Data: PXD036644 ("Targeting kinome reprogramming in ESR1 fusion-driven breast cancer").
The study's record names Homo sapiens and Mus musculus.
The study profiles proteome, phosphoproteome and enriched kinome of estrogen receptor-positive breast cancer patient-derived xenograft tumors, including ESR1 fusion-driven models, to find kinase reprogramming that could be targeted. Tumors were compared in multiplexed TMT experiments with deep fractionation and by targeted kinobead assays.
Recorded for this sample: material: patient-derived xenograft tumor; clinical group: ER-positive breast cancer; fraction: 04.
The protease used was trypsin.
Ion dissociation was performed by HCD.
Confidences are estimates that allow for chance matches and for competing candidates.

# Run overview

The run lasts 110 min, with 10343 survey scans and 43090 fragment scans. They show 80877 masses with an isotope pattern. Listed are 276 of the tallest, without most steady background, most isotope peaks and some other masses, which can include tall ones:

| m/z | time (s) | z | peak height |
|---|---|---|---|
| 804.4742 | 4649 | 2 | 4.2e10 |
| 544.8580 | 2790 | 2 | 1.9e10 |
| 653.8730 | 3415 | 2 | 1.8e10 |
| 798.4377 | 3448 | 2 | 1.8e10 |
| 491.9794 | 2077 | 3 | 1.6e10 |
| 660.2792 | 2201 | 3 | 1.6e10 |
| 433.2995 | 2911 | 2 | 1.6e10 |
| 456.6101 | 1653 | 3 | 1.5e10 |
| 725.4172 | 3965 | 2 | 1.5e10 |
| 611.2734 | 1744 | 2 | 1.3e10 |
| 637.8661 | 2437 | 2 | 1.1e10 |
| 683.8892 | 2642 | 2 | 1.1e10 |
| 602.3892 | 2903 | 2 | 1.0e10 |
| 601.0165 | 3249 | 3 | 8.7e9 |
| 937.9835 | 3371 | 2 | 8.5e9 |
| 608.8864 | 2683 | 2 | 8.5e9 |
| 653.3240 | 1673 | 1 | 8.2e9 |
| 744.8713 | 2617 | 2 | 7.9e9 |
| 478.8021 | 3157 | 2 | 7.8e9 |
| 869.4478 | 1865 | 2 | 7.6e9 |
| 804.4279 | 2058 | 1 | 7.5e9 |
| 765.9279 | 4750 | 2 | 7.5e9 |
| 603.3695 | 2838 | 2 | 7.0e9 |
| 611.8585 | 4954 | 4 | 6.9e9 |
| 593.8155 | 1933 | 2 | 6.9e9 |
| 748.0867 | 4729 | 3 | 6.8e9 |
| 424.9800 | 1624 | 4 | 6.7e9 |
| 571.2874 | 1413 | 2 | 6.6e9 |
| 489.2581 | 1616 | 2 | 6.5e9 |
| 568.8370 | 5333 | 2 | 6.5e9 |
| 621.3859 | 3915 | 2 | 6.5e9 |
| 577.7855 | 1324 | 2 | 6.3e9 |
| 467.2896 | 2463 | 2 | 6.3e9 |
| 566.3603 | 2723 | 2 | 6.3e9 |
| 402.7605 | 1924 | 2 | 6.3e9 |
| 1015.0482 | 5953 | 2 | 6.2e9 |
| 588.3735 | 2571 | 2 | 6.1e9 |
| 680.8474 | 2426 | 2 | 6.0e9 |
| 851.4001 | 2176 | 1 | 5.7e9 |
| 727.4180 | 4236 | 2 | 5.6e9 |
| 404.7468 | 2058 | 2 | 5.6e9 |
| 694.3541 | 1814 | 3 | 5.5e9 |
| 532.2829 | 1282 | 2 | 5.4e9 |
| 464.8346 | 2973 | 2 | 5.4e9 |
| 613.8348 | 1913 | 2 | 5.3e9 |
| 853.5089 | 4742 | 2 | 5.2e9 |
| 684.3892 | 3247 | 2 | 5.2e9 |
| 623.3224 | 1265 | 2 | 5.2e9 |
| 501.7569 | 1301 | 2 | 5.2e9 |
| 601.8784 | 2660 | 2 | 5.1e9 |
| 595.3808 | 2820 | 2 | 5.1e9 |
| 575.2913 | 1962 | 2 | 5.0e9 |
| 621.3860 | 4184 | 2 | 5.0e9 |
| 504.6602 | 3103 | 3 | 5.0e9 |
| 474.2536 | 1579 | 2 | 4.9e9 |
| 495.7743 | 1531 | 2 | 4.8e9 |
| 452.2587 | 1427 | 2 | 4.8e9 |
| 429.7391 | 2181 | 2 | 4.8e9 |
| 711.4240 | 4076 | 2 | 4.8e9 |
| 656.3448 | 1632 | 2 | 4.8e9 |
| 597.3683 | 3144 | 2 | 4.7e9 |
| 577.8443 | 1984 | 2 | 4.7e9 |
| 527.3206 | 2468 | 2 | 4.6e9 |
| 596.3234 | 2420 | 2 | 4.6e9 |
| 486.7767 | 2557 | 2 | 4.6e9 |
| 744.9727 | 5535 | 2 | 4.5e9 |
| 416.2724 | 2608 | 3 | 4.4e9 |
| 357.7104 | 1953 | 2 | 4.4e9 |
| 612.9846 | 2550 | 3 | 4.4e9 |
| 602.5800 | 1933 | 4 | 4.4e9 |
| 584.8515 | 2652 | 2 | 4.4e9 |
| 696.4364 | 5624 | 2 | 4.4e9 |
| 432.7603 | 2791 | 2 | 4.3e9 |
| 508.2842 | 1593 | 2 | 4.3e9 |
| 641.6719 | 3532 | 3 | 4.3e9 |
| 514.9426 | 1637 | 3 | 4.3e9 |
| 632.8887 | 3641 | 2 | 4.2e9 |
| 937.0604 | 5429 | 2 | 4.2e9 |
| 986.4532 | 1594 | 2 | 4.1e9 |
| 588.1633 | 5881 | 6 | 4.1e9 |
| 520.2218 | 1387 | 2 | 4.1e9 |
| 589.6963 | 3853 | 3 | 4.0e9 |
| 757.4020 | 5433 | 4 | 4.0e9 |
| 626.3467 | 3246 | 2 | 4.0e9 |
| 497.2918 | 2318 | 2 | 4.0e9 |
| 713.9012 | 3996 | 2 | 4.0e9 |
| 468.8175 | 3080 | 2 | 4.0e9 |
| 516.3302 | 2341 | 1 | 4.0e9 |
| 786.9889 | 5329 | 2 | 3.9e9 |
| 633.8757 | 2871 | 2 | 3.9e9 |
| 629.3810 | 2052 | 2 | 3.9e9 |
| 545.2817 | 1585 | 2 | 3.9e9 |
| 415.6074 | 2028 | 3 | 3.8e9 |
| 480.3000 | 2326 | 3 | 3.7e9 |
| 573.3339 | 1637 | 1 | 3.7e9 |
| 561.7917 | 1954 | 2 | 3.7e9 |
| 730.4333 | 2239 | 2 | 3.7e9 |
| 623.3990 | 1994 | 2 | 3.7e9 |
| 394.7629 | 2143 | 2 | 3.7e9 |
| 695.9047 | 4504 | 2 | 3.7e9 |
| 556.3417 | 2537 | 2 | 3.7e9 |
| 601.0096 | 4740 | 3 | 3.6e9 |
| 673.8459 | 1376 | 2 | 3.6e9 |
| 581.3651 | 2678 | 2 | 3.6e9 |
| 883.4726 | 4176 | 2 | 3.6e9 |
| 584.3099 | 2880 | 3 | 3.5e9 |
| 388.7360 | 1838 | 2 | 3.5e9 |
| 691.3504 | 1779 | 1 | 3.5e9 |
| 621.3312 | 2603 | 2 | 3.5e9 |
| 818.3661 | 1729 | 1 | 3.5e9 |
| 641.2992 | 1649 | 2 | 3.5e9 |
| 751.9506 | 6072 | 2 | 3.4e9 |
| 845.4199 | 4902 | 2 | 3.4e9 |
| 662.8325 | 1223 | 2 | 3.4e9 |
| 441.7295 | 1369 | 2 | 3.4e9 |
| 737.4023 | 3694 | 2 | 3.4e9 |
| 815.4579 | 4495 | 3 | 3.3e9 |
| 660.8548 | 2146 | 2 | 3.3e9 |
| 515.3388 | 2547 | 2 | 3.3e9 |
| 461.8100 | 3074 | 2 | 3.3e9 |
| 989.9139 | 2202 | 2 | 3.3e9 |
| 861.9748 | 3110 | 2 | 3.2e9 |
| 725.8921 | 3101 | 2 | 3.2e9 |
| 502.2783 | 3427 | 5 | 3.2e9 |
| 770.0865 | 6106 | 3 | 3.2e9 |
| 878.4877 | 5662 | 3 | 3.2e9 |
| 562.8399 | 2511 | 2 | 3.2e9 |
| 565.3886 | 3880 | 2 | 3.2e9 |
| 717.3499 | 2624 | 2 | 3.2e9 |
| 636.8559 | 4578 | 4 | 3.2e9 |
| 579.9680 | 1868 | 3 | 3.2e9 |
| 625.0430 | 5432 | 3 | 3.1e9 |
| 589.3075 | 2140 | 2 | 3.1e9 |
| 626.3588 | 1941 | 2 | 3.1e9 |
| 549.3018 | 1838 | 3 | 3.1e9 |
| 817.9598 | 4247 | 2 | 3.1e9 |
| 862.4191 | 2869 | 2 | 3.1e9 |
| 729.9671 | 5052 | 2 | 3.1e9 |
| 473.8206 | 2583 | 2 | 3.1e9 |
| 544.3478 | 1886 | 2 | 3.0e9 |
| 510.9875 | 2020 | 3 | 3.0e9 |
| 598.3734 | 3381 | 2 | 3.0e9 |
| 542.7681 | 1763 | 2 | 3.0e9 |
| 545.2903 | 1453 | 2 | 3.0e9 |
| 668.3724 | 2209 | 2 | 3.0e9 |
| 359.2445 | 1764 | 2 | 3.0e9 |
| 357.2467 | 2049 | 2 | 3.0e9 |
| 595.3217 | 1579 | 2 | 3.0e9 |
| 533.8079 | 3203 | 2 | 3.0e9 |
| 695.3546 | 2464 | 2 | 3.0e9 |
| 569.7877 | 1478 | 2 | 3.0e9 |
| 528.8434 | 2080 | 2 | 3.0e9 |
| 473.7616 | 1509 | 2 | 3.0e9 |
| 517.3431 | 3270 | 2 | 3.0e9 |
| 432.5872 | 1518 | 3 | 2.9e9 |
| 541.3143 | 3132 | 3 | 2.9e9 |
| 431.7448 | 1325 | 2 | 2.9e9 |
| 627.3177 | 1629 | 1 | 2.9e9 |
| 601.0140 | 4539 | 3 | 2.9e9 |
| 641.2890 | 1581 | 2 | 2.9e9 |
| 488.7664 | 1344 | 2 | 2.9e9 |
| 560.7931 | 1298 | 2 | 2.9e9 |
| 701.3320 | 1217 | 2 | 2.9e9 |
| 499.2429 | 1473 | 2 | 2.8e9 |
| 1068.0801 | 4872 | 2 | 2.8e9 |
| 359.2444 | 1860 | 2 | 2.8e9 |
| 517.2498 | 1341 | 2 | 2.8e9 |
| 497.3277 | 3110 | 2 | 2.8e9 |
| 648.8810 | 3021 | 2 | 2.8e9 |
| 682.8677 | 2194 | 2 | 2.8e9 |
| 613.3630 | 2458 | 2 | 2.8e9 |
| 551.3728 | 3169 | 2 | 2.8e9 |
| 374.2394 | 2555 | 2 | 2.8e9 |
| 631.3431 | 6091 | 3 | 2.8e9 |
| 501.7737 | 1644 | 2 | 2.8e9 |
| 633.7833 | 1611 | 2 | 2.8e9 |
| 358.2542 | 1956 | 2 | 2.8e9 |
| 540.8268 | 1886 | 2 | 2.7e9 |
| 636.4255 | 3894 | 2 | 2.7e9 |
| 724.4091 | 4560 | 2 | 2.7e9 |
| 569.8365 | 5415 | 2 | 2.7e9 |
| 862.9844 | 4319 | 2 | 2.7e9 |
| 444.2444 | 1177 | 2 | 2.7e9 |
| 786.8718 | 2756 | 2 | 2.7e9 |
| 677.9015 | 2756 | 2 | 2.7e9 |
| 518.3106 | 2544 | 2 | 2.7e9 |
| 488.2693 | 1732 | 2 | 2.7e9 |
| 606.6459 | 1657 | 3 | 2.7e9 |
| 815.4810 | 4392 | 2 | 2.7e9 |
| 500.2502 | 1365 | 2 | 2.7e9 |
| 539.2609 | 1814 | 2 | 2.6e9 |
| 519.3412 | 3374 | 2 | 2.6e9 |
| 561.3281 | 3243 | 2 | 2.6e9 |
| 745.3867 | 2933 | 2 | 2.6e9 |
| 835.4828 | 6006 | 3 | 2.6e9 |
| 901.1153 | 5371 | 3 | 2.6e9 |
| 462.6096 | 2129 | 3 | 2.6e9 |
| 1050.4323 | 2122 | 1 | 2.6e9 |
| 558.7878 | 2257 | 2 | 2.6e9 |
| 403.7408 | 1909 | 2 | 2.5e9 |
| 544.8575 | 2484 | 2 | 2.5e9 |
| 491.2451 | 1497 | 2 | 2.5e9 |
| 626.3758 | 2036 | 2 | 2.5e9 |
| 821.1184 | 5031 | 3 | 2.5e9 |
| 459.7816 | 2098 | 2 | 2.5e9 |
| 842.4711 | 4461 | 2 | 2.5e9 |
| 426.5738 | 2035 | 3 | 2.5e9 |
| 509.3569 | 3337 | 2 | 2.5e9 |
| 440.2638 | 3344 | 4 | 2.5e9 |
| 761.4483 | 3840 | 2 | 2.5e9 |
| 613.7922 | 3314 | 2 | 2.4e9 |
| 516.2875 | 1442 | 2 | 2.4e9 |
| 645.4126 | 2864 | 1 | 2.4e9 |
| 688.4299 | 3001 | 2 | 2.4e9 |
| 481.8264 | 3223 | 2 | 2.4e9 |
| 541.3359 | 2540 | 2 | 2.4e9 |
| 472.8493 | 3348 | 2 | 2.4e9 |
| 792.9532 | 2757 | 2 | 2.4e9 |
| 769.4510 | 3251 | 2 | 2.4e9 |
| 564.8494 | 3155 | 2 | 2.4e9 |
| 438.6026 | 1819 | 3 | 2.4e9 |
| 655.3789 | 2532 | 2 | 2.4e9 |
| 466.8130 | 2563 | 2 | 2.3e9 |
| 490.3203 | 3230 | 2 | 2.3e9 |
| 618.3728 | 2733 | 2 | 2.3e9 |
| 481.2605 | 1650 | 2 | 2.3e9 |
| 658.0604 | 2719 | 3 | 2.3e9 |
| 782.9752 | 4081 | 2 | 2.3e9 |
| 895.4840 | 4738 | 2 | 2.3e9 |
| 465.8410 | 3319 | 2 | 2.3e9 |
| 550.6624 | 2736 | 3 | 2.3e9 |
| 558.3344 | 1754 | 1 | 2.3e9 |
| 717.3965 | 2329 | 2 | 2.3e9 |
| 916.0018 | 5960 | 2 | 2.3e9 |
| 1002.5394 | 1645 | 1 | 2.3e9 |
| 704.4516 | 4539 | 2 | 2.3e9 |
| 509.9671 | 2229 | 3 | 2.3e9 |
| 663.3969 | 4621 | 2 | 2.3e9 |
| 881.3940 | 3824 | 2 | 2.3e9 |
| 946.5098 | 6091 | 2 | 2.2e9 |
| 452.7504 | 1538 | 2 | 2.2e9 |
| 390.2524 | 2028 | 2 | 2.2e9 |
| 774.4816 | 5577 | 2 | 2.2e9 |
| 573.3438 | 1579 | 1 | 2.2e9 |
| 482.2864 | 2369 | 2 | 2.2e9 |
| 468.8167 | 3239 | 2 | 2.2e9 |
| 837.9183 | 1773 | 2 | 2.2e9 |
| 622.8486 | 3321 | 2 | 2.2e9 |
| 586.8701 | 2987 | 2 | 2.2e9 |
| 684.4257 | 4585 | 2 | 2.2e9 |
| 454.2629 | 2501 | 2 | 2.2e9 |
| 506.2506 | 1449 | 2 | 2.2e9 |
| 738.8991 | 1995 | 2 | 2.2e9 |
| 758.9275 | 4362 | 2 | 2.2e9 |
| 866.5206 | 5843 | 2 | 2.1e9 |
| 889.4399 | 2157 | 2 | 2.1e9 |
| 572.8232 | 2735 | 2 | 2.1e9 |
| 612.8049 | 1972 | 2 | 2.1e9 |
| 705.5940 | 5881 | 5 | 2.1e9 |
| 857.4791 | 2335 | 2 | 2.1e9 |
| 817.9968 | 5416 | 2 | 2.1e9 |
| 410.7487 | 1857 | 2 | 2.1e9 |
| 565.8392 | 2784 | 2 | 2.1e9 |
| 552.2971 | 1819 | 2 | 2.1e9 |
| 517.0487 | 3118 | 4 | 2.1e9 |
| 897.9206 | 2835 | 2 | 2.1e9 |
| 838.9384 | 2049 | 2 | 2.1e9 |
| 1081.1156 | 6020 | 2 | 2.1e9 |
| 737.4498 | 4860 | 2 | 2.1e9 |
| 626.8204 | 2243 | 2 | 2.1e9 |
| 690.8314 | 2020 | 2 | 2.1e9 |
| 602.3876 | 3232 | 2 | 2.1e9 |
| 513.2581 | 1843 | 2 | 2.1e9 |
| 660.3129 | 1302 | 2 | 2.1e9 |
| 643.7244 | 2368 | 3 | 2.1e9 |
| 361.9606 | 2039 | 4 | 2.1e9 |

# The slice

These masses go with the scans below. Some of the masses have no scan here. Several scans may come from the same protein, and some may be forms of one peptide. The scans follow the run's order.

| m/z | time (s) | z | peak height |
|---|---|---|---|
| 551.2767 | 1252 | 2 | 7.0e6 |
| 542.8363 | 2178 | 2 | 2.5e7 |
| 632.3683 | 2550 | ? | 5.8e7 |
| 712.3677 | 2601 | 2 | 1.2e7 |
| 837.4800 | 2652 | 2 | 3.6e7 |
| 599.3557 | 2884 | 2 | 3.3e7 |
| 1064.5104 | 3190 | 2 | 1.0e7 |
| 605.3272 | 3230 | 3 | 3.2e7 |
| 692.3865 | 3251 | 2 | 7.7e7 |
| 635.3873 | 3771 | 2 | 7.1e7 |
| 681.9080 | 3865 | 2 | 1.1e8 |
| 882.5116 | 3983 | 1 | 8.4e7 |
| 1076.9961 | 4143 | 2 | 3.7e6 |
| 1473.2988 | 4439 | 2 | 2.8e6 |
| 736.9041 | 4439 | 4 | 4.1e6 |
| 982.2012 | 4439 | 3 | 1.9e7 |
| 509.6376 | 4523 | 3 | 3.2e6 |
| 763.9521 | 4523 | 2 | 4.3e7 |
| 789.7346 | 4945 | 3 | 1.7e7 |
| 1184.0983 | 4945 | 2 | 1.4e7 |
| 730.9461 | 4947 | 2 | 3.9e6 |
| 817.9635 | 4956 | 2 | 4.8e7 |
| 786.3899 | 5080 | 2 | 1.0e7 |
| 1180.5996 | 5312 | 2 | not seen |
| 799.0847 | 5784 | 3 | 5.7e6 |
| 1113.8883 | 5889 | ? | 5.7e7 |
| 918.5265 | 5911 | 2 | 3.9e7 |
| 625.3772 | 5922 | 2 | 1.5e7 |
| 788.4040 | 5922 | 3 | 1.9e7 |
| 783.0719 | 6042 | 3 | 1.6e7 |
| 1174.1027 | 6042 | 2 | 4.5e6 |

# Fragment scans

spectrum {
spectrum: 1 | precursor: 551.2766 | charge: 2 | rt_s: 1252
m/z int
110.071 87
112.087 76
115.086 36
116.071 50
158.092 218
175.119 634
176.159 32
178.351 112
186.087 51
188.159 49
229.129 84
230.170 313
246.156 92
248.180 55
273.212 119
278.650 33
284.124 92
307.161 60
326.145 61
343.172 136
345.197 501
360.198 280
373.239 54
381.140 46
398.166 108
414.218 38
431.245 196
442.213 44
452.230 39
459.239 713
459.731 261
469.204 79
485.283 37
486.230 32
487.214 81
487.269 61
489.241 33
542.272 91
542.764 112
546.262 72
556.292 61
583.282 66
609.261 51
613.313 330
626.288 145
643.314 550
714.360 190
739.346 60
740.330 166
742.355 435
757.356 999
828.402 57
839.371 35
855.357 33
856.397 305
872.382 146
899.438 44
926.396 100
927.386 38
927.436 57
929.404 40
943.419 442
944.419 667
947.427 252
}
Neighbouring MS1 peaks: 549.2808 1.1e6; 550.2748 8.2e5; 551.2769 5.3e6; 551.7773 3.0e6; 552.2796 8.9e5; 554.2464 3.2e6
Leading candidate: [TMT6plex]-DNPGENAR
ID confidence: confident
Peak annotations:
112.09,imm R-17
158.09,y1-17
175.12,y1
186.09,int NA
229.13,y2-17
230.17,cleaved tag
246.16,y2
284.12,int PGE
343.17,y3-17
345.20,b1
360.20,y3
398.17,int NPGE
431.25,a2
442.21,b2-17
459.24,b2
469.20,int PGENA
489.24,y4
542.27,p-18^2
542.76,p-17^2
546.26,y5
556.29,b3
613.31,b4
626.29,y6-17
643.31,y6
714.36,a5
739.35,y7-18
740.33,y7-17
742.36,b5
757.36,y7
828.40,a6
839.37,b6-17
856.40,b6
899.44,a7
927.44,b7

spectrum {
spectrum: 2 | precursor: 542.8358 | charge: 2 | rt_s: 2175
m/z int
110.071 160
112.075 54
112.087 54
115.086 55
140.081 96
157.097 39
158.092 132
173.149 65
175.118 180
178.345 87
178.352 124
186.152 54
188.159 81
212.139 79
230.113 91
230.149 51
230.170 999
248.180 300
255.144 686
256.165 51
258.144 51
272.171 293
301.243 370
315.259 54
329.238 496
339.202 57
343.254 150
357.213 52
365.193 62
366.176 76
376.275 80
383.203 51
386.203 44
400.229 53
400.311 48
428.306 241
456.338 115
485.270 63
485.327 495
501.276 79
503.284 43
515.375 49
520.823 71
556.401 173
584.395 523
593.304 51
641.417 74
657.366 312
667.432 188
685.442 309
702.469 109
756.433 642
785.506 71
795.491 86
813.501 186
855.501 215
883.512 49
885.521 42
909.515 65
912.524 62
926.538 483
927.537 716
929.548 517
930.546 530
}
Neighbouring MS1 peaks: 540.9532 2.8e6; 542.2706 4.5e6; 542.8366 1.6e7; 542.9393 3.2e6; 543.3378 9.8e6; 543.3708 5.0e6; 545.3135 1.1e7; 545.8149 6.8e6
Leading candidate: [TMT6plex]-VVGVTQPR
ID confidence: confident
Peak annotations:
112.09,imm R-17
157.10,int VG
158.09,y1-17
175.12,y1
230.11,int TQ
230.17,cleaved tag
255.14,y2-17
256.17,int VGV
258.14,int GVT
272.17,y2
301.24,a1
329.24,b1
357.21,int VGVT
383.20,y3-17
386.20,int GVTQ
400.23,y3
400.31,a2
428.31,b2
485.33,b3
501.28,y4
556.40,a4
584.40,b4
657.37,y6
667.43,b5-18
685.44,b5
756.43,y7
785.51,a6
795.49,b6-18
813.50,b6

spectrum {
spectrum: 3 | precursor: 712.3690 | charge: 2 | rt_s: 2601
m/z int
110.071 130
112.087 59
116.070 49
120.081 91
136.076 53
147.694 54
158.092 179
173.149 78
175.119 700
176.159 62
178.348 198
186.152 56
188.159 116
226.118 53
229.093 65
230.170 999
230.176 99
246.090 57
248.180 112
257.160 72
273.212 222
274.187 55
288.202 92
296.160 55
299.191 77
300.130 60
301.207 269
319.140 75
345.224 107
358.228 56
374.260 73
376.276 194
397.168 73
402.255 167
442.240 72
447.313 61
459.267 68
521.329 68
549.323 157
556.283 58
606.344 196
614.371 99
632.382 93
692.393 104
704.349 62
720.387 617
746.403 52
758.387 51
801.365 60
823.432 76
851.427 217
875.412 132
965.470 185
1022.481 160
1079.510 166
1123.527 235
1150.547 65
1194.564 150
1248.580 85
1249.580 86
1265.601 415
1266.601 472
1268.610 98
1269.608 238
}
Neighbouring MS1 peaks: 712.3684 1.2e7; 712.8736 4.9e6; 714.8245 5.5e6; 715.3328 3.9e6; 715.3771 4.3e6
Leading candidate: [TMT6plex]-ATFGNMNNAVR
ID confidence: confident
Peak annotations:
112.09,imm R-17
120.08,imm F
158.09,y1-17
175.12,y1
229.09,int NN
230.17,cleaved tag
246.09,int NM
257.16,y2-17
273.21,a1
274.19,y2
300.13,int NNA
301.21,b1
319.14,int FGN
345.22,y3
374.26,a2
402.26,b2
442.24,y4-17
459.27,y4
521.33,a3
549.32,b3
556.28,y5-17
606.34,b4
692.39,a5
704.35,y6
720.39,b5
801.37,y7-17
823.43,a6
851.43,b6
875.41,y8
965.47,b7
1022.48,y9
1079.51,b8
1123.53,y10
1150.55,b9

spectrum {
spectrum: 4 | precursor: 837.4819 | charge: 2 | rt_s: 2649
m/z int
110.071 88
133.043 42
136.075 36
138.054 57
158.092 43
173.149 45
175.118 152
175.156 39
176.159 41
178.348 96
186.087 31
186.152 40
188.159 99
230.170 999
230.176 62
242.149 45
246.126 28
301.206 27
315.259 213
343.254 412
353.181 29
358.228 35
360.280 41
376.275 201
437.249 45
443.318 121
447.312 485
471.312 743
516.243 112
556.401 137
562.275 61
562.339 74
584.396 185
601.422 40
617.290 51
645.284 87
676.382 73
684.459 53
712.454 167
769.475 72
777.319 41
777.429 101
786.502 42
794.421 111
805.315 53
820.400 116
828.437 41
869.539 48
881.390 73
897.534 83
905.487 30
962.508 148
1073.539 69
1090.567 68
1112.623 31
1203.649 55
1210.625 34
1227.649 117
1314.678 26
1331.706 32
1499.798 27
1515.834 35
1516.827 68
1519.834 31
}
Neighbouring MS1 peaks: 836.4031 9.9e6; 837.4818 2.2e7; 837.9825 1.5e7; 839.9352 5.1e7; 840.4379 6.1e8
Leading candidate: [TMT6plex]-LQIQGQTNDAK[TMT6plex]
ID confidence: confident
Peak annotations:
158.09,int QG-28
186.09,int QG
230.17,cleaved tag
242.15,int QI
315.26,a1
343.25,b1
376.28,y1
443.32,a2
447.31,y2
471.31,b2
556.40,a3
562.34,y3
584.40,b3
676.38,y4
684.46,a4
712.45,b4
769.48,b5
777.43,y5
869.54,a6
897.53,b6
905.49,y6
962.51,y7
1073.54,y8-17
1090.57,y8
1112.62,b8
1203.65,y9
1210.63,b9-17
1227.65,b9
1314.68,y10-17
1331.71,y10

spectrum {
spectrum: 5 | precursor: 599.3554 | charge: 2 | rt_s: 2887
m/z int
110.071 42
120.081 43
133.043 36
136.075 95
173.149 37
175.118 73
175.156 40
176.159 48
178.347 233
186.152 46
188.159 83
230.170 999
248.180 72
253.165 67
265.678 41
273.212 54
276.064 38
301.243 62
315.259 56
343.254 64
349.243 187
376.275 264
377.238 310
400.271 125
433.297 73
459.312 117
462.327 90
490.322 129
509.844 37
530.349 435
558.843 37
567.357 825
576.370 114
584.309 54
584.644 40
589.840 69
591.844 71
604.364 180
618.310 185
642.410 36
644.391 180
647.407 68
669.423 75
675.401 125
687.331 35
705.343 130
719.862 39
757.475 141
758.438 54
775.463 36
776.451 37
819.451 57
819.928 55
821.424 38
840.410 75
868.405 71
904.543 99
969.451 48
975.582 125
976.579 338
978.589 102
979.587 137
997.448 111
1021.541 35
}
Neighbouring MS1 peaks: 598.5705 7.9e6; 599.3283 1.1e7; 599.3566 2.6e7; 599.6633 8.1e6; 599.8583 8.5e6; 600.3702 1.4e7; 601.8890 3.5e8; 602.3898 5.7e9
Leading candidate: not identified
Some peaks fit a peptide that may have been co-isolated: [TMT6plex]-LC[Carbamidomethyl]DSYEIRPGK[TMT6plex] (3+), giving y1 376.28, y2 433.30, y3 530.35, b3 618.31, b4 705.34, b5 868.41, b6 997.45

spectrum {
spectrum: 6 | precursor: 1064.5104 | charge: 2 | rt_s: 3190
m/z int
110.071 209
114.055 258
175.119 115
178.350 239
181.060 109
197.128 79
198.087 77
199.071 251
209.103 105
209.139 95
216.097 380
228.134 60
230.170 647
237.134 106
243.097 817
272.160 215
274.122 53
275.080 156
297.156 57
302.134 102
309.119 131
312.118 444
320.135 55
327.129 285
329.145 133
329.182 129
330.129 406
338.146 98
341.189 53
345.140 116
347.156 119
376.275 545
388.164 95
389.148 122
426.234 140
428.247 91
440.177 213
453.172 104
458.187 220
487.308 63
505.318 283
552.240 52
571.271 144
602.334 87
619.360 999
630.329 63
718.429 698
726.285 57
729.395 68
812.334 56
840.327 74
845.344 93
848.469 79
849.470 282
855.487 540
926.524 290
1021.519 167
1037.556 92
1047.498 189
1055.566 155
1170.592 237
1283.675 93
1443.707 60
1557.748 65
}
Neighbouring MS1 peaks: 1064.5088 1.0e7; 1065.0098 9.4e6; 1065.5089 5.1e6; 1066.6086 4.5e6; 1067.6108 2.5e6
Leading candidate: [Acetyl]-AESQLNC[Carbamidomethyl]LDEAHVNEK[TMT6plex]
ID confidence: confident
Peak annotations:
110.07,imm H
114.06,b1
198.09,int SQ-18
209.10,int AH
209.14,int HV-28
216.10,int SQ
228.13,int LN
230.17,cleaved tag
237.13,int HV
243.10,b2
274.12,int C[Carbamidomethyl]L
275.08,int NC[Carbamidomethyl]
302.13,a3
312.12,b3-18
320.14,int EAH-18
327.13,int ESQ-18
329.18,int SQL
330.13,b3
338.15,int EAH
345.14,int ESQ
376.28,y1
388.16,int LNC[Carbamidomethyl]
389.15,int C[Carbamidomethyl]LD
440.18,b4-18
453.17,int DEAH
458.19,b4
487.31,y2-18
505.32,y2
571.27,b5
602.33,y3-17
619.36,y3
718.43,y4
845.34,b7
855.49,y5
926.52,y6
1037.56,y7-18
1055.57,y7
1170.59,y8
1283.68,y9
1443.71,y10
1557.75,y11

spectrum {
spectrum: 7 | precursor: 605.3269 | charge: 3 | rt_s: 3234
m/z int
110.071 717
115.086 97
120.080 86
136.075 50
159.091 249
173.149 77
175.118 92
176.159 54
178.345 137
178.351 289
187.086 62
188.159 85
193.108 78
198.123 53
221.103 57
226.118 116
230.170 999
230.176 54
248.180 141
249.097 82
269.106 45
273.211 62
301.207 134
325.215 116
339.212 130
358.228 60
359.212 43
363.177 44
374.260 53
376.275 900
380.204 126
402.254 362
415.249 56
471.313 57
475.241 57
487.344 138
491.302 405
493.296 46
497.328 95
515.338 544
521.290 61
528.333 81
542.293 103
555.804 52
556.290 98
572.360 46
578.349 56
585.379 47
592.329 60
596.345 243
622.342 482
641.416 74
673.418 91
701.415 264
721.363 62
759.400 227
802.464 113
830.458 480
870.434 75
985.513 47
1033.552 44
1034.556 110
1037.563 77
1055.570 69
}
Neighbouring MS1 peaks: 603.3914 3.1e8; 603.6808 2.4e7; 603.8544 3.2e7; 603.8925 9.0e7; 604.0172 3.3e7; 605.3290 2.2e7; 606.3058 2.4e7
Leading candidate: [TMT6plex]-ATIWEPQHMDK[TMT6plex]
ID confidence: confident
Peak annotations:
110.07,imm H
159.09,imm W
198.12,int PQ-28
226.12,int PQ
230.17,cleaved tag
269.11,int HM
273.21,a1
301.21,b1
363.18,int PQH
374.26,a2
376.28,y1
380.20,y4^2
402.25,b2
487.34,a3
491.30,y2
497.33,b3-18
515.34,b3
622.34,y3
673.42,a4
701.42,b4
759.40,y4
802.46,a5
830.46,b5
870.43,y5-17
1037.56,b7-18
1055.57,b7

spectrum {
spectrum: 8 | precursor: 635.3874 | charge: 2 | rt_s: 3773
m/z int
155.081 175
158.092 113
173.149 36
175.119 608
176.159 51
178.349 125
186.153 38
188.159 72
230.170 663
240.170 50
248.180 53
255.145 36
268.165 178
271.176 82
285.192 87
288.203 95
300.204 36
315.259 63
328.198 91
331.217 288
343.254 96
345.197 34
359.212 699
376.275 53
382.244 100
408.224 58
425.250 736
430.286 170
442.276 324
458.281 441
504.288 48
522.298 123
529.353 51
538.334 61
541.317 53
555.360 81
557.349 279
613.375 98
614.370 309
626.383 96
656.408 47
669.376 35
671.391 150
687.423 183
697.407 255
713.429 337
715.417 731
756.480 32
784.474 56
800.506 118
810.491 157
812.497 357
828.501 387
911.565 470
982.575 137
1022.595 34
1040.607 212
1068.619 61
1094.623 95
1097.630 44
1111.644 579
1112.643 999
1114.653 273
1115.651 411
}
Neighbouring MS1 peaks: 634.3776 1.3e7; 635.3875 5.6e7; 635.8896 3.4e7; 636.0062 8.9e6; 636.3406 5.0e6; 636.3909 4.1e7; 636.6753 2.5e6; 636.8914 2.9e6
Leading candidate: [TMT6plex]-EVVGTLPGLR
ID confidence: confident
Peak annotations:
155.08,int PG
158.09,y1-17
175.12,y1
230.17,cleaved tag
268.17,int LPG
271.18,y2-17
288.20,y2
328.20,y3-17
331.22,a1
359.21,b1
425.25,y4-17
430.29,a2
442.28,y4
458.28,b2
529.35,a3
538.33,y5-17
555.36,y5
557.35,b3
614.37,b4
626.38,p-18^2
656.41,y6
687.42,a5
697.41,b5-18
713.43,y7
715.42,b5
800.51,a6
810.49,b6-18
812.50,y8
828.50,b6
911.57,y9
982.58,b8

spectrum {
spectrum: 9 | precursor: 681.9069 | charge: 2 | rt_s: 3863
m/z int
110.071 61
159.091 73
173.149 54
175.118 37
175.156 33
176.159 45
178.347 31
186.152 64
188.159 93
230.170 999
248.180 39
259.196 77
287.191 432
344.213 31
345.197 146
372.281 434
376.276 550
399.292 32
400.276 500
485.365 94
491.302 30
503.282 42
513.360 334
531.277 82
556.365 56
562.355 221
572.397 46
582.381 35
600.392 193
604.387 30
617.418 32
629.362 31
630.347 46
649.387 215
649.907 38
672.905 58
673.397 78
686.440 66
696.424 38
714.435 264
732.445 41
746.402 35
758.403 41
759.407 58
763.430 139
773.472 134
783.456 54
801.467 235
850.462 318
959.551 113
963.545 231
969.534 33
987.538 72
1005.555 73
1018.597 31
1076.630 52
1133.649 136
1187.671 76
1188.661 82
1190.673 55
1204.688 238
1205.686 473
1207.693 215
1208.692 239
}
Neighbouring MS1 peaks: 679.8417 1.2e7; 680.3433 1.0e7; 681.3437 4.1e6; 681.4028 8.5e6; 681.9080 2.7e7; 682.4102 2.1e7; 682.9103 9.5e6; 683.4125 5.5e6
Leading candidate: [TMT6plex]-GILSNSWK[TMT6plex]
ID confidence: confident
Peak annotations:
159.09,imm W
230.17,cleaved tag
259.20,a1
287.19,b1
372.28,a2
376.28,y1
400.28,b2
485.37,a3
513.36,b3
562.36,y2
572.40,a4
582.38,b4-18
600.39,b4
649.39,y3
672.91,p-18^2
673.40,p-17^2
686.44,a5
696.42,b5-18
714.44,b5
746.40,y4-17
763.43,y4
773.47,a6
783.46,b6-18
801.47,b6
850.46,y5
959.55,a7
963.55,y6
969.53,b7-18
987.54,b7
1076.63,y7

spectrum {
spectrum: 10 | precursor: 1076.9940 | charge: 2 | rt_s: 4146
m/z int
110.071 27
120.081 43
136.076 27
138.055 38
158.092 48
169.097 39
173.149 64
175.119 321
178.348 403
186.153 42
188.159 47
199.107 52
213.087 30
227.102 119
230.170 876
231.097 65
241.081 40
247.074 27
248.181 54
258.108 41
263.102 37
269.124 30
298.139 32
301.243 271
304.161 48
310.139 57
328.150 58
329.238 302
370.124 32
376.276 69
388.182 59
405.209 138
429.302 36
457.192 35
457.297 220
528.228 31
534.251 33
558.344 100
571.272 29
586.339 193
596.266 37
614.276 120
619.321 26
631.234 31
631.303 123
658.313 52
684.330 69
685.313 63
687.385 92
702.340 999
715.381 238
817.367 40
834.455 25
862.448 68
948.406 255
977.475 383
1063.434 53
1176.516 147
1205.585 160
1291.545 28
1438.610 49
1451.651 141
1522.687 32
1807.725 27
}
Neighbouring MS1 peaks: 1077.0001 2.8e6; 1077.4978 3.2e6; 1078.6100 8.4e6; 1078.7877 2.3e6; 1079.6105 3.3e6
Leading candidate: [TMT6plex]-VQEEFDIDMDAPETER
ID confidence: confident
Peak annotations:
120.08,imm F
158.09,y1-17
169.10,int AP
175.12,y1
199.11,int PE-28
213.09,int ET-18
227.10,int PE
230.17,cleaved tag
231.10,int ET
247.07,int DM
258.11,int QE
263.10,int FD
298.14,int APE
301.24,a1
304.16,y2
310.14,int PET-18
328.15,int PET
329.24,b1
388.18,y3-17
405.21,y3
429.30,a2
457.19,int PETE
457.30,b2
534.25,y4
558.34,a3
586.34,b3
614.28,y5-17
631.30,y5
684.33,y6-18
685.31,y6-17
687.39,a4
702.34,y6
715.38,b4
817.37,y7
834.46,a5
862.45,b5
948.41,y8
977.48,b6
1063.43,y9
1176.52,y10
1205.59,b8
1291.55,y11
1438.61,y12
1451.65,b10
1522.69,b11
1807.73,y15-17

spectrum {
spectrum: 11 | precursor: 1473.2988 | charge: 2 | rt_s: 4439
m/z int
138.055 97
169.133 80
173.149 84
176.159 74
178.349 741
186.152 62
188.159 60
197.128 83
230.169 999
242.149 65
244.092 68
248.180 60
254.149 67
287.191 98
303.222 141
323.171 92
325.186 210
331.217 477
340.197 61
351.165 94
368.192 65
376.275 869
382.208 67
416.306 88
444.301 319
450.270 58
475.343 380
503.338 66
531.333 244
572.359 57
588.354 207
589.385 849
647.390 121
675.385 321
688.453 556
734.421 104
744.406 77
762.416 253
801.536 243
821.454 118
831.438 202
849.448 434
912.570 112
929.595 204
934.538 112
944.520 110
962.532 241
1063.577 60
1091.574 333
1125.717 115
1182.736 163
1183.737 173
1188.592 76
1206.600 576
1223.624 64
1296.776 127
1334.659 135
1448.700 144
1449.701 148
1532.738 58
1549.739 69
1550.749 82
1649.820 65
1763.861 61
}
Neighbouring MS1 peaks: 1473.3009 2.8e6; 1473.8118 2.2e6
Leading candidate: [TMT6plex]-TLSGSSSLEDQNTVNGPVQIVNVK[TMT6plex] selected as M+1
ID confidence: leaning
Other possibilities: [TMT6plex]-TLSGSSSLEDQN[Deamidated]TVNGPVQIVNVK[TMT6plex], doubtful
Either deamidation, or the instrument picked a heavier isotope.
Peak annotations, taking the likeliest candidate:
169.13,int PV-28
197.13,int PV
230.17,cleaved tag
242.15,int QI
244.09,int DQ
254.15,int GPV
303.22,a1
325.19,int PVQ
331.22,b1
368.19,int VNGP
376.28,y1
382.21,int GPVQ
416.31,a2
444.30,b2
475.34,y2
503.34,a3
531.33,b3
572.36,y3-17
588.35,b4
589.39,y3
647.39,a5
675.39,b5
688.45,y4
734.42,a6
744.41,b6-18
762.42,b6
801.54,y5
821.45,a7
831.44,b7-18
849.45,b7
912.57,y6-17
929.60,y6
934.54,a8
944.52,b8-18
962.53,b8
1063.58,a9
1091.57,b9
1125.72,y8
1182.74,y9
1183.74,y9 13C
1188.59,b10-18
1206.60,b10
1296.78,y10
1334.66,b11
1448.70,b12
1449.70,b12 13C
1549.74,b13
1550.75,b13 13C

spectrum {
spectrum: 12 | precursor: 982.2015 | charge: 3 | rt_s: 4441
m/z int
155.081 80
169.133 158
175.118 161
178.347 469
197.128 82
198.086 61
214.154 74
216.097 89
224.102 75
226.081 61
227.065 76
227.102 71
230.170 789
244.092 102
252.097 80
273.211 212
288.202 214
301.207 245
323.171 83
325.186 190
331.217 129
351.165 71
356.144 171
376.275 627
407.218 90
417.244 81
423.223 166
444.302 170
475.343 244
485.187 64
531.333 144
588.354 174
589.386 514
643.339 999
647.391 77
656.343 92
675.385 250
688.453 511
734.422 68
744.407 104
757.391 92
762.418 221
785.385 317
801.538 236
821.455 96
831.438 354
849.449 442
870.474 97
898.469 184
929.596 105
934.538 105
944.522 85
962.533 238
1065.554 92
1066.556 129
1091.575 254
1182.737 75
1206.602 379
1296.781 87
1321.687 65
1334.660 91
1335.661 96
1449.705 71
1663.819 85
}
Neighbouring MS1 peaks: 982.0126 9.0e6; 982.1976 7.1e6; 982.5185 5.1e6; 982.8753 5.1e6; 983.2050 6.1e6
Leading candidate: [TMT6plex]-TLSGSSSLEDQNTVNGPVQIVNVK[TMT6plex]
ID confidence: confident
Peak annotations:
155.08,int GP
169.13,int PV-28
197.13,int PV
198.09,int NT-18
216.10,int NT
230.17,cleaved tag
244.09,int DQ
325.19,int PVQ
331.22,b1
376.28,y1
444.30,b2
475.34,y2
531.33,b3
588.35,b4
589.39,y3
647.39,a5
675.39,b5
688.45,y4
734.42,a6
744.41,b6-18
762.42,b6
801.54,y5
821.46,a7
831.44,b7-18
849.45,b7
929.60,y6
934.54,a8
944.52,b8-18
962.53,b8
1091.58,b9
1182.74,y9
1206.60,b10
1296.78,y10
1334.66,b11
1335.66,b11 13C
Probably co-isolated: [TMT6plex]-APEEELPPLDPEEIR (2+), giving y1 175.12, y2 288.20, y3 417.24, y5 643.34, b4 656.34, b5 785.39, b6 898.47, y9 1065.55

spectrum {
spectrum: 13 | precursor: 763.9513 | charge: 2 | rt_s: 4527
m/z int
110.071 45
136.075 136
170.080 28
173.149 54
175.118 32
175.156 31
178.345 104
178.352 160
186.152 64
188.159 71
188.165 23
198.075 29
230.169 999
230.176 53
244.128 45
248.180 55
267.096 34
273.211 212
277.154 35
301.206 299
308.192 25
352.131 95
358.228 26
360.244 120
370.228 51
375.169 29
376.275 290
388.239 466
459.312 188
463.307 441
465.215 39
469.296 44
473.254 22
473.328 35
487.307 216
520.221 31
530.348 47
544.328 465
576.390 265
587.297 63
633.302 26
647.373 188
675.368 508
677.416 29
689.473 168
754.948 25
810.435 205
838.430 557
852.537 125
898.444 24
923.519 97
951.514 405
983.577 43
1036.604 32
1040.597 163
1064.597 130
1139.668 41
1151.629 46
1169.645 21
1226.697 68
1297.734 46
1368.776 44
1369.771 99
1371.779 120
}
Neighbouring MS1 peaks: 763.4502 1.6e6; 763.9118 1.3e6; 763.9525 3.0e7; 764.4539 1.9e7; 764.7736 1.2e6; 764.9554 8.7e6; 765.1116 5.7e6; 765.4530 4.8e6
Leading candidate: [TMT6plex]-ASVGMYLISK[TMT6plex]
ID confidence: confident
Peak annotations:
136.08,imm Y
230.17,cleaved tag
244.13,int SVG
273.21,a1
277.15,int YL
301.21,b1
352.13,int GMY
360.24,a2
370.23,b2-18
375.17,int SVGM
376.28,y1
388.24,b2
459.31,a3
463.31,y2
465.22,int GMYL
469.30,b3-18
487.31,b3
544.33,b4
576.39,y3
647.37,a5
675.37,b5
689.47,y4
754.95,p-18^2
810.44,a6
838.43,b6
852.54,y5
923.52,a7
951.51,b7
983.58,y6
1036.60,a8
1040.60,y7
1064.60,b8
1139.67,y8
1151.63,b9
1226.70,y9

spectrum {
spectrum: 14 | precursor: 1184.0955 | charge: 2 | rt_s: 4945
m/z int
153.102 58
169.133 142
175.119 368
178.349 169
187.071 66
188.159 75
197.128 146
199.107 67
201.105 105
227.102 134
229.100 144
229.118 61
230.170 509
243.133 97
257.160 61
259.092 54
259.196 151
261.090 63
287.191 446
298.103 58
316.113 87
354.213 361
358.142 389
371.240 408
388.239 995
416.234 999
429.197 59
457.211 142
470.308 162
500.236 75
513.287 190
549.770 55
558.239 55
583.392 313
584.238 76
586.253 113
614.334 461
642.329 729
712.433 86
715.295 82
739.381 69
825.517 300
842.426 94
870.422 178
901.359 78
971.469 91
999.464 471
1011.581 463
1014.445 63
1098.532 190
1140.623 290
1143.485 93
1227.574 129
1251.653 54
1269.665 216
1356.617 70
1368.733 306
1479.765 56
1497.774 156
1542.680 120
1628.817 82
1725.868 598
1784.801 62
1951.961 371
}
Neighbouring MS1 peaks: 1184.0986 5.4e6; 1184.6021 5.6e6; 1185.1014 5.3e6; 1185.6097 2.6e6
Leading candidate: [TMT6plex]-GEPEPMEVEEGELEIVPVR
ID confidence: confident
Peak annotations:
169.13,int VP-28
175.12,y1
187.07,int EG
197.13,int VP
199.11,int EP-28
201.11,int PM-28
227.10,int EP
229.10,int PM
229.12,int EV
230.17,cleaved tag
243.13,int EL
257.16,y2-17
259.09,int EE
259.20,a1
261.09,int ME
287.19,b1
298.10,int EEG-18
316.11,int EEG
354.21,y3-17
358.14,int EPM
371.24,y3
388.24,a2
416.23,b2
429.20,int EGEL
457.21,int PMEV
470.31,y4
513.29,b3
583.39,y5
584.24,int PEPME
586.25,int PMEVE
614.33,a4
642.33,b4
712.43,y6
715.30,int PMEVEE
739.38,b5
825.52,y7
842.43,a6
870.42,b6
971.47,a7
999.46,b7
1011.58,y9
1098.53,b8
1140.62,y10
1227.57,b9
1251.65,y11-18
1269.67,y11
1356.62,b10
1368.73,y12
1479.77,y13-18
1497.77,y13
1542.68,b12
1628.82,y14
1725.87,y15
1784.80,b14
1951.96,y17

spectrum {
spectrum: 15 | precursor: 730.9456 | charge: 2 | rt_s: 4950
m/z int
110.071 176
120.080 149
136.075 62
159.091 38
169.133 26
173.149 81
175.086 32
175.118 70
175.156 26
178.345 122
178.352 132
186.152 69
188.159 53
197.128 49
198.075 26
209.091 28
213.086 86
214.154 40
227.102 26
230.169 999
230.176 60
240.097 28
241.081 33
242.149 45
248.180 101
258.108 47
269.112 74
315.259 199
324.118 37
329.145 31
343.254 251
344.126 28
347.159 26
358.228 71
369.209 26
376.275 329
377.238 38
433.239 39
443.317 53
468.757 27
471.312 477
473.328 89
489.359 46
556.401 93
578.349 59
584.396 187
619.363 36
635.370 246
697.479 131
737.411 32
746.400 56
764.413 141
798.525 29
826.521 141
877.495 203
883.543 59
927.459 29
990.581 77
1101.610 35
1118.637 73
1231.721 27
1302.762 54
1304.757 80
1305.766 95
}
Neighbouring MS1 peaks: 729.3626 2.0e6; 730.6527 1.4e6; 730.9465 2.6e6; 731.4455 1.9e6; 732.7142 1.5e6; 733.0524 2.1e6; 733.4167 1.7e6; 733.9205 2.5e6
Leading candidate: [TMT6plex]-IQILEGW[Oxidation]K[TMT6plex]
ID confidence: fairly confident
Peak annotations:
159.09,imm W
214.15,int QI-28
230.17,cleaved tag
242.15,int QI
315.26,a1
343.25,b1
376.28,y1
443.32,a2
471.31,b2
556.40,a3
578.35,y2
584.40,b3
635.37,y3
697.48,b4
746.40,y4-18
764.41,y4
798.53,a5
826.52,b5
877.50,y5
883.54,b6
990.58,y6
1101.61,y7-17
1118.64,y7

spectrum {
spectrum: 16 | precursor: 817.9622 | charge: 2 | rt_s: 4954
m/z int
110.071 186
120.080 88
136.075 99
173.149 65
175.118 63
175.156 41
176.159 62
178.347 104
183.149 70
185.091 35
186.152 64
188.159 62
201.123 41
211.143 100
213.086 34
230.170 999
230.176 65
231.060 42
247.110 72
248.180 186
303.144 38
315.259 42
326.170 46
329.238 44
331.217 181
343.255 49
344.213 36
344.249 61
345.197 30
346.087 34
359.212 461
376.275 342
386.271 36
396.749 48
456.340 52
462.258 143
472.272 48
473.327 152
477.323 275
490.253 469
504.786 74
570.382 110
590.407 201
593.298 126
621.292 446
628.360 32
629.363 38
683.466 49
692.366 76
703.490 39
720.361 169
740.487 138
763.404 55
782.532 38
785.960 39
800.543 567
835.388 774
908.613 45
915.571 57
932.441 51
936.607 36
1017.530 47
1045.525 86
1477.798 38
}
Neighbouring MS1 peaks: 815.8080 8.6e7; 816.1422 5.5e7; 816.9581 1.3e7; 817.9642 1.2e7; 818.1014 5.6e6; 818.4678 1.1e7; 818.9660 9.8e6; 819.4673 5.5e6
Leading candidate: [TMT6plex]-EMMVDPLLTK[TMT6plex]
ID confidence: confident
Peak annotations:
183.15,int PL-28
185.09,int DP-28
211.14,int PL
213.09,int DP
230.17,cleaved tag
326.17,int DPL
331.22,a1
359.21,b1
376.28,y1
462.26,a2
477.32,y2
490.25,b2
590.41,y3
593.30,a3
621.29,b3
692.37,a4
703.49,y4
720.36,b4
782.53,y5-18
800.54,y5
835.39,b5
915.57,y6
932.44,b6
1017.53,a7
1045.53,b7

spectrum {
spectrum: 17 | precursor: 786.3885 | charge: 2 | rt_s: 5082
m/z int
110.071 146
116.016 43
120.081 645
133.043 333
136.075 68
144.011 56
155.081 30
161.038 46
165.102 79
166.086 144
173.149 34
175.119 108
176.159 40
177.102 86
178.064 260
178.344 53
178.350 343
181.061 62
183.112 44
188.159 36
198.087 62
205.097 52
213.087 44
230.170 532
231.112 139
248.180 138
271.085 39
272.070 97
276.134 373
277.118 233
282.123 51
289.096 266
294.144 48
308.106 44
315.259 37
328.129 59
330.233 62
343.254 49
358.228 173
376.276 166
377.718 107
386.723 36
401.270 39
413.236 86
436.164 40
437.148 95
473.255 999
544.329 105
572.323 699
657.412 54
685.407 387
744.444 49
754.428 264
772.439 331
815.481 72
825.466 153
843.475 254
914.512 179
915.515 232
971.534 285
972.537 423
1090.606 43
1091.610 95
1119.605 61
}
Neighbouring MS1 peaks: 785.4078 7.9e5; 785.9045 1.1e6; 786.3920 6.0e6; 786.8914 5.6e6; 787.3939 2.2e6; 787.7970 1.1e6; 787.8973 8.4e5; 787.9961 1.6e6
Leading candidate: [TMT6plex]-QDVISAAGFC[Carbamidomethyl]QF
ID confidence: confident
Peak annotations:
120.08,imm F
133.04,imm C(cam)
166.09,y1
177.10,int GF-28
205.10,int GF
230.17,cleaved tag
276.13,y2-18
277.12,y2-17
289.10,int C[Carbamidomethyl]Q
294.14,y2
308.11,int FC[Carbamidomethyl]
330.23,a1
358.23,b1
436.16,y3-18
437.15,y3-17
473.26,b2
544.33,a3
572.32,b3
657.41,a4
685.41,b4
744.44,a5
754.43,b5-18
772.44,b5
815.48,a6
825.47,b6-18
843.48,b6
914.51,b7
971.53,b8

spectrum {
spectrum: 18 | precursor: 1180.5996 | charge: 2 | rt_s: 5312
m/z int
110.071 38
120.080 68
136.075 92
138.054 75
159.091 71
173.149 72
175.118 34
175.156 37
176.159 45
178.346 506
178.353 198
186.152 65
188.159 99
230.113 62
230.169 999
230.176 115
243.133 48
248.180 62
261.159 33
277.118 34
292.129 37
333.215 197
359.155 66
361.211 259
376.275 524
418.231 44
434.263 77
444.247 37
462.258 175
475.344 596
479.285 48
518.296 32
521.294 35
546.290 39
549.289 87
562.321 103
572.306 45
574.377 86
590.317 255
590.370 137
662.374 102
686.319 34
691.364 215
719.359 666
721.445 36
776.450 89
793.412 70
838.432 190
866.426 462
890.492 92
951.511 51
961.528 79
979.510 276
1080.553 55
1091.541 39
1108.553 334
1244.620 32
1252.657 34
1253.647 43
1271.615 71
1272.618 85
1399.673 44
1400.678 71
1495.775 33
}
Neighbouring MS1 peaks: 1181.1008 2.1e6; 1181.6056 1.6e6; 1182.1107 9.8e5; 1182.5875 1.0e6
Leading candidate: [TMT6plex]-MTQEFLEYQANWDVK[TMT6plex]
ID confidence: confident
Peak annotations:
120.08,imm F
136.08,imm Y
159.09,imm W
230.11,int TQ
230.17,cleaved tag
243.13,int LE
261.16,int FL
277.12,int EF
292.13,int YQ
333.22,a1
359.16,int TQE
361.21,b1
376.28,y1
434.26,a2
444.25,b2-18
462.26,b2
475.34,y2
562.32,a3
572.31,b3-18
590.32,b3
590.37,y3
691.36,a4
719.36,b4
776.45,y4
838.43,a5
866.43,b5
890.49,y5
951.51,a6
961.53,y6
979.51,b6
1080.55,a7
1108.55,b7
1252.66,y8
1271.62,b8
1272.62,b8 13C
1399.67,b9
1400.68,b9 13C

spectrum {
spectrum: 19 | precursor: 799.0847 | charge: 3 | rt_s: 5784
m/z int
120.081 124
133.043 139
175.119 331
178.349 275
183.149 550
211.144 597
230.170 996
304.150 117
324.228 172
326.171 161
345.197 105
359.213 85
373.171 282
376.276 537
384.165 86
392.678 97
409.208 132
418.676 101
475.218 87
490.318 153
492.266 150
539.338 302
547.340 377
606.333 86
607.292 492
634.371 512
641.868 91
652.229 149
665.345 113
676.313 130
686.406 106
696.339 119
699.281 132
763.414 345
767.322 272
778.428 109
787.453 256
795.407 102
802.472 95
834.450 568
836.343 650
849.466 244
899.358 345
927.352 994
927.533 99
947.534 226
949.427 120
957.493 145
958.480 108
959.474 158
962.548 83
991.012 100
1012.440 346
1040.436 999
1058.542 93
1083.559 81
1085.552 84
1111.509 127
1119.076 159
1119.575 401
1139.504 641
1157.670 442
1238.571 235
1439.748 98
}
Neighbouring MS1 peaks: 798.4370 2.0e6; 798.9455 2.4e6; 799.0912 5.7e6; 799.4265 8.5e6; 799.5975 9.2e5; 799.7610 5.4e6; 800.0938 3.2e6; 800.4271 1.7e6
Leading candidate: [TMT6plex]-DFDC[Carbamidomethyl]C[Carbamidomethyl]LVVPLIAESGNK[TMT6plex]
ID confidence: confident
Peak annotations:
120.08,imm F
133.04,imm C(cam)
183.15,int PL-28
211.14,int PL
230.17,cleaved tag
324.23,int PLI
345.20,b1
376.28,y1
490.32,y2
492.27,b2
547.34,y3
607.29,b3
634.37,y4
763.41,y5
767.32,b4
834.45,y6
899.36,a5
927.35,b5
947.53,y7
1012.44,a6
1040.44,b6
1111.51,a7
1139.50,b7
1157.67,y9
1238.57,b8

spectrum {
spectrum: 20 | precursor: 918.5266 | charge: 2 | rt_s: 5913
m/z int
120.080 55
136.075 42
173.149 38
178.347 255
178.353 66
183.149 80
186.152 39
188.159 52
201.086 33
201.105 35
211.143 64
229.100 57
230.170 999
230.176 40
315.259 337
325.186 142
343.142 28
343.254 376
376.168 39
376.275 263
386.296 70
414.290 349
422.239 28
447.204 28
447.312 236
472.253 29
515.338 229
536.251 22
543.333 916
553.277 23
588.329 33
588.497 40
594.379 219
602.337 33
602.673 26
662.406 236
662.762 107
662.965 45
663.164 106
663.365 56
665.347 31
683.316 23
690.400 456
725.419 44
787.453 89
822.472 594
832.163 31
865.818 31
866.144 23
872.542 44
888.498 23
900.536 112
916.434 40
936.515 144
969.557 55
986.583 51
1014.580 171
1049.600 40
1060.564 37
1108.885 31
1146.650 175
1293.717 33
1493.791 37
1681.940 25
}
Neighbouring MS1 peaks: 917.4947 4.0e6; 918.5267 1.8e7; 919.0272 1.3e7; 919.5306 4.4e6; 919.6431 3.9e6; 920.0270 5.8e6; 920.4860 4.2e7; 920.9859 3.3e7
Leading candidate: [TMT6plex]-IAEFPLNPMFAK[TMT6plex]
ID confidence: confident
Peak annotations:
120.08,imm F
183.15,int PL-28
201.09,int AE
201.11,int PM-28
211.14,int PL
229.10,int PM
230.17,cleaved tag
315.26,a1
325.19,int PLN
343.14,int NPM
343.25,b1
376.17,int PMF
376.28,y1
386.30,a2
414.29,b2
422.24,int PLNP
447.20,int PMFA
447.31,y2
472.25,int FPLN
515.34,a3
543.33,b3
553.28,int PLNPM
594.38,y3
662.41,a4
690.40,b4
725.42,y4
787.45,b5
822.47,y5
872.54,a6
900.54,b6
936.52,y6
986.58,a7
1014.58,b7
1049.60,y7
1146.65,y8
1293.72,y9
1493.79,y11

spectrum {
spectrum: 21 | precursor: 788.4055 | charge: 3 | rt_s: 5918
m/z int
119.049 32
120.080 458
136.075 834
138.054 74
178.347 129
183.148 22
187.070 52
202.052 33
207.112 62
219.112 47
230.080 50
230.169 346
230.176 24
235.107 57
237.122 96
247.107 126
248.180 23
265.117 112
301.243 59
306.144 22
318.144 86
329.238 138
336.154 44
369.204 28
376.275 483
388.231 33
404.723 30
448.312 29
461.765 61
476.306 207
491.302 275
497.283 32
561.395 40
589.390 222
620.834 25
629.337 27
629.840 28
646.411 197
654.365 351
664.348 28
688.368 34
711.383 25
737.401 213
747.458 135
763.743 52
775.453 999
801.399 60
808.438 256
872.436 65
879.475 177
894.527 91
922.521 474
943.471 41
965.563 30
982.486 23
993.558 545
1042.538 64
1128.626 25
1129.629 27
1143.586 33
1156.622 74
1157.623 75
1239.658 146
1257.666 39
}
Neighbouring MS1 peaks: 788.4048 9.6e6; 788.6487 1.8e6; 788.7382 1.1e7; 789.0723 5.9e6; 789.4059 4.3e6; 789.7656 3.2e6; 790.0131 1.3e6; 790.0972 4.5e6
Leading candidate: [TMT6plex]-VFIGEFAYTYAAM[Oxidation]YDK[TMT6plex]
ID confidence: confident
Peak annotations:
120.08,imm F
136.08,imm Y
187.07,int GE
207.11,int AY-28
219.11,int FA
230.17,cleaved tag
235.11,int AY
237.12,int YT-28
247.11,int YT-18
265.12,int YT
301.24,a1
306.14,int YAA
318.14,int AYT-18
329.24,b1
336.15,int AYT
376.28,y1
448.31,a2
476.31,b2
491.30,y2
561.40,a3
589.39,b3
646.41,b4
654.37,y3
737.40,y4-64
747.46,a5
775.45,b5
801.40,y4
808.44,y5-64
872.44,y5
879.48,y6-64
894.53,a6
922.52,b6
943.47,y6
965.56,a7
993.56,b7
1042.54,y7-64
1128.63,a8
1129.63,a8 13C
1143.59,y8-64
1156.62,b8
1157.62,b8 13C
1239.66,b9-18
1257.67,b9

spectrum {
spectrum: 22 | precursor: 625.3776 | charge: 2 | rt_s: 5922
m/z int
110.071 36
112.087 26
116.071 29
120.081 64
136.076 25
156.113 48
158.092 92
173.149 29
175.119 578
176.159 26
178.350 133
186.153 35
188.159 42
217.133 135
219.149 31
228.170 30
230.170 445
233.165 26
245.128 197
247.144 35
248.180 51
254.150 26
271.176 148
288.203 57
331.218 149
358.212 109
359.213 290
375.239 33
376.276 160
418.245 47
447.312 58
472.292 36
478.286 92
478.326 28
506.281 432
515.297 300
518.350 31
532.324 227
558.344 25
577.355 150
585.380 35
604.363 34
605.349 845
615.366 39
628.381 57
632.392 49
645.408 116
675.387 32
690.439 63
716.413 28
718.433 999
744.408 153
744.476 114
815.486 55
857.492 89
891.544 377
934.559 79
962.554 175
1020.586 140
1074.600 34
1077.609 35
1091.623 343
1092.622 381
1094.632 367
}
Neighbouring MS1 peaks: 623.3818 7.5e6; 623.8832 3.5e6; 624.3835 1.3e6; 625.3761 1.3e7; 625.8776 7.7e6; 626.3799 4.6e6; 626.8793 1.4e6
Leading candidate: [TMT6plex]-EFVLPFLR
ID confidence: confident
Peak annotations:
112.09,imm R-17
120.08,imm F
158.09,y1-17
175.12,y1
217.13,int PF-28
219.15,int FV-28
230.17,cleaved tag
245.13,int PF
247.14,int FV
271.18,y2-17
288.20,y2
331.22,a1
358.21,int LPF
359.21,b1
418.25,y3-17
478.29,a2
506.28,b2
515.30,y4-17
532.32,y4
577.36,a3
605.35,b3
628.38,y5-17
645.41,y5
690.44,a4
718.43,b4
744.48,y6
815.49,b5
891.54,y7
934.56,a6
962.55,b6

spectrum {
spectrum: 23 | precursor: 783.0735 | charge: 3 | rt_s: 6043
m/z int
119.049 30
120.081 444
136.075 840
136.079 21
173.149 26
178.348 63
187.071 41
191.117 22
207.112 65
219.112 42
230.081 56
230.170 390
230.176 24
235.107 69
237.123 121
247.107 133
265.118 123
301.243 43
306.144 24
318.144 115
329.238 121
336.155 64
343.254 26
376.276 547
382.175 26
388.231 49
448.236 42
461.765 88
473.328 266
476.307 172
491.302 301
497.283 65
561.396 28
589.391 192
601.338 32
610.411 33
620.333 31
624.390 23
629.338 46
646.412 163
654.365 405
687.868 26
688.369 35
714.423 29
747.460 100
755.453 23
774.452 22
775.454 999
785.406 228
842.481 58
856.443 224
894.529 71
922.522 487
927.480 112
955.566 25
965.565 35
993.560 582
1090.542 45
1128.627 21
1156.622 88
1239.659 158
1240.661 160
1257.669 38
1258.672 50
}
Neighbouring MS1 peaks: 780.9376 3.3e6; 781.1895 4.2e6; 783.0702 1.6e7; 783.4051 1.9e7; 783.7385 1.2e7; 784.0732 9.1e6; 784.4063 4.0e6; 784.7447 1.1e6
Against scan 21, this peptide measures about 16.00 Da lighter. The peaks in common include that scan's b5, b6, b7, b8, b9, y1, y2 and y3. Moved by the same mass: that scan's y4 to 785.41, y5 to 856.44, y6 to 927.48.
Leading candidate: [TMT6plex]-VFIGEFAYTYAAMYDK[TMT6plex]
ID confidence: confident
Peak annotations:
120.08,imm F
136.08,imm Y
187.07,int GE
191.12,int FA-28
207.11,int AY-28
219.11,int FA
230.17,cleaved tag
235.11,int AY
237.12,int YT-28
247.11,int YT-18
265.12,int YT
301.24,a1
306.14,int YAA
318.14,int AYT-18
329.24,b1
336.16,int AYT
376.28,y1
382.18,int FAY
476.31,b2
491.30,y2
561.40,a3
589.39,b3
646.41,b4
654.37,y3
747.46,a5
775.45,b5
785.41,y4
856.44,y5
894.53,a6
922.52,b6
927.48,y6
965.57,a7
993.56,b7
1090.54,y7
1128.63,a8
1156.62,b8
1239.66,b9-18
1240.66,b9-18 13C
1257.67,b9
1258.67,b9 13C

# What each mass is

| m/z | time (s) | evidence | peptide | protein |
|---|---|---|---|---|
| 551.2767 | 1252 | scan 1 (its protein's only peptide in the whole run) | [TMT6plex]-DNPGENAR | HMGCR (rests on one peptide) |
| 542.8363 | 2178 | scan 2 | [TMT6plex]-VVGVTQPR | DHX35 |
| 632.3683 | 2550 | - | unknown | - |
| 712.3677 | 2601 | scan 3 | [TMT6plex]-ATFGNMNNAVR | Efr3a |
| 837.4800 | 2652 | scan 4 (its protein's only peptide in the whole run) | [TMT6plex]-LQIQGQTNDAK[TMT6plex] | SLC25A30 (rests on one peptide) |
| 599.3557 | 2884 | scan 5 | unknown | - |
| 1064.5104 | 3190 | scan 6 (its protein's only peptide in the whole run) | [Acetyl]-AESQLNC[Carbamidomethyl]LDEAHVNEK[TMT6plex] | FAM83F (rests on one peptide) |
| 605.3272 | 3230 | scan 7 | [TMT6plex]-ATIWEPQHMDK[TMT6plex] | Efr3a |
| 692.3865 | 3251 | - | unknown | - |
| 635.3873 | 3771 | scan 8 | [TMT6plex]-EVVGTLPGLR | CASZ1 |
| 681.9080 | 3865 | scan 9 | [TMT6plex]-GILSNSWK[TMT6plex] | NCBP3 |
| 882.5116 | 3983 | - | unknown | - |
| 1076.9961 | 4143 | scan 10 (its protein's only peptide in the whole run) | [TMT6plex]-VQEEFDIDMDAPETER | PCP4 (rests on one peptide) |
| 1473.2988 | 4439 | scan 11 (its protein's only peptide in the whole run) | [TMT6plex]-TLSGSSSLEDQNTVNGPVQIVNVK[TMT6plex] selected as M+1 (uncertain) | SMG1 (rests on one peptide) |
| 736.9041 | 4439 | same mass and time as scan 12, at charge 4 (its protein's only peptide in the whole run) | [TMT6plex]-TLSGSSSLEDQNTVNGPVQIVNVK[TMT6plex] | SMG1 (rests on one peptide) |
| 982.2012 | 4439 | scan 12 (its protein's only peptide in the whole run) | [TMT6plex]-TLSGSSSLEDQNTVNGPVQIVNVK[TMT6plex] | SMG1 (rests on one peptide) |
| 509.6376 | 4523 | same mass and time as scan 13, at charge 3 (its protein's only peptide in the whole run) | [TMT6plex]-ASVGMYLISK[TMT6plex] | ASNS (rests on one peptide) |
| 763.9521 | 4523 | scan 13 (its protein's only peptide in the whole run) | [TMT6plex]-ASVGMYLISK[TMT6plex] | ASNS (rests on one peptide) |
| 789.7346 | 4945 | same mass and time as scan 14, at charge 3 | [TMT6plex]-GEPEPMEVEEGELEIVPVR | NCBP3 |
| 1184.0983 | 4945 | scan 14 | [TMT6plex]-GEPEPMEVEEGELEIVPVR | NCBP3 |
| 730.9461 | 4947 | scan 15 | [TMT6plex]-IQILEGW[Oxidation]K[TMT6plex] | NQO1 |
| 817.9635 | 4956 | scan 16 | [TMT6plex]-EMMVDPLLTK[TMT6plex] | DHX35 |
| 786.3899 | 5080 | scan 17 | [TMT6plex]-QDVISAAGFC[Carbamidomethyl]QF | CASZ1 |
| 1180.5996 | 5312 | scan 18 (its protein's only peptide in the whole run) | [TMT6plex]-MTQEFLEYQANWDVK[TMT6plex] | Man2b2 (rests on one peptide) |
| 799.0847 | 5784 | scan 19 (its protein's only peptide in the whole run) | [TMT6plex]-DFDC[Carbamidomethyl]C[Carbamidomethyl]LVVPLIAESGNK[TMT6plex] | GRIP1 (rests on one peptide) |
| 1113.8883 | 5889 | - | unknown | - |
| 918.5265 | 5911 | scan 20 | [TMT6plex]-IAEFPLNPMFAK[TMT6plex] | DHX35 |
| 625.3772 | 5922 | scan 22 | [TMT6plex]-EFVLPFLR | GEMIN4 |
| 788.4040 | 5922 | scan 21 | [TMT6plex]-VFIGEFAYTYAAM[Oxidation]YDK[TMT6plex] | NQO1 |
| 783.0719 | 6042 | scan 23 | [TMT6plex]-VFIGEFAYTYAAMYDK[TMT6plex] | NQO1 |
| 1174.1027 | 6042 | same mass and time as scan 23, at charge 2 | [TMT6plex]-VFIGEFAYTYAAMYDK[TMT6plex] | NQO1 |

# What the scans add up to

- Scans 2, 16 and 20: 3 peptides of Probable ATP-dependent RNA helicase DHX35 (DHX35, Q9H5Z1, Homo sapiens). These scans cover residues 102-109, 160-169 and 483-494 of its 703 residues.
- Scans 3 and 7: 2 peptides of Protein EFR3 homolog A (Efr3a, Q8BG67, Mus musculus). These scans cover residues 186-196 and 245-255 of its 819 residues.
- Scans 8 and 17: 2 peptides of Zinc finger protein castor homolog 1 (CASZ1, Q86V15, Homo sapiens). These scans cover residues 268-277 and 1540-1551 of its 1759 residues.
- Scans 9 and 14: 2 peptides of Nuclear cap-binding protein subunit 3 (NCBP3, Q53F19, Homo sapiens). These scans cover residues 35-53 and 293-300 of its 620 residues.
- Scans 15, 21 and 23: 2 peptides of NAD(P)H dehydrogenase [quinone] 1 (NQO1, P15559, Homo sapiens). These scans cover residues 120-135 and 202-209 of its 274 residues.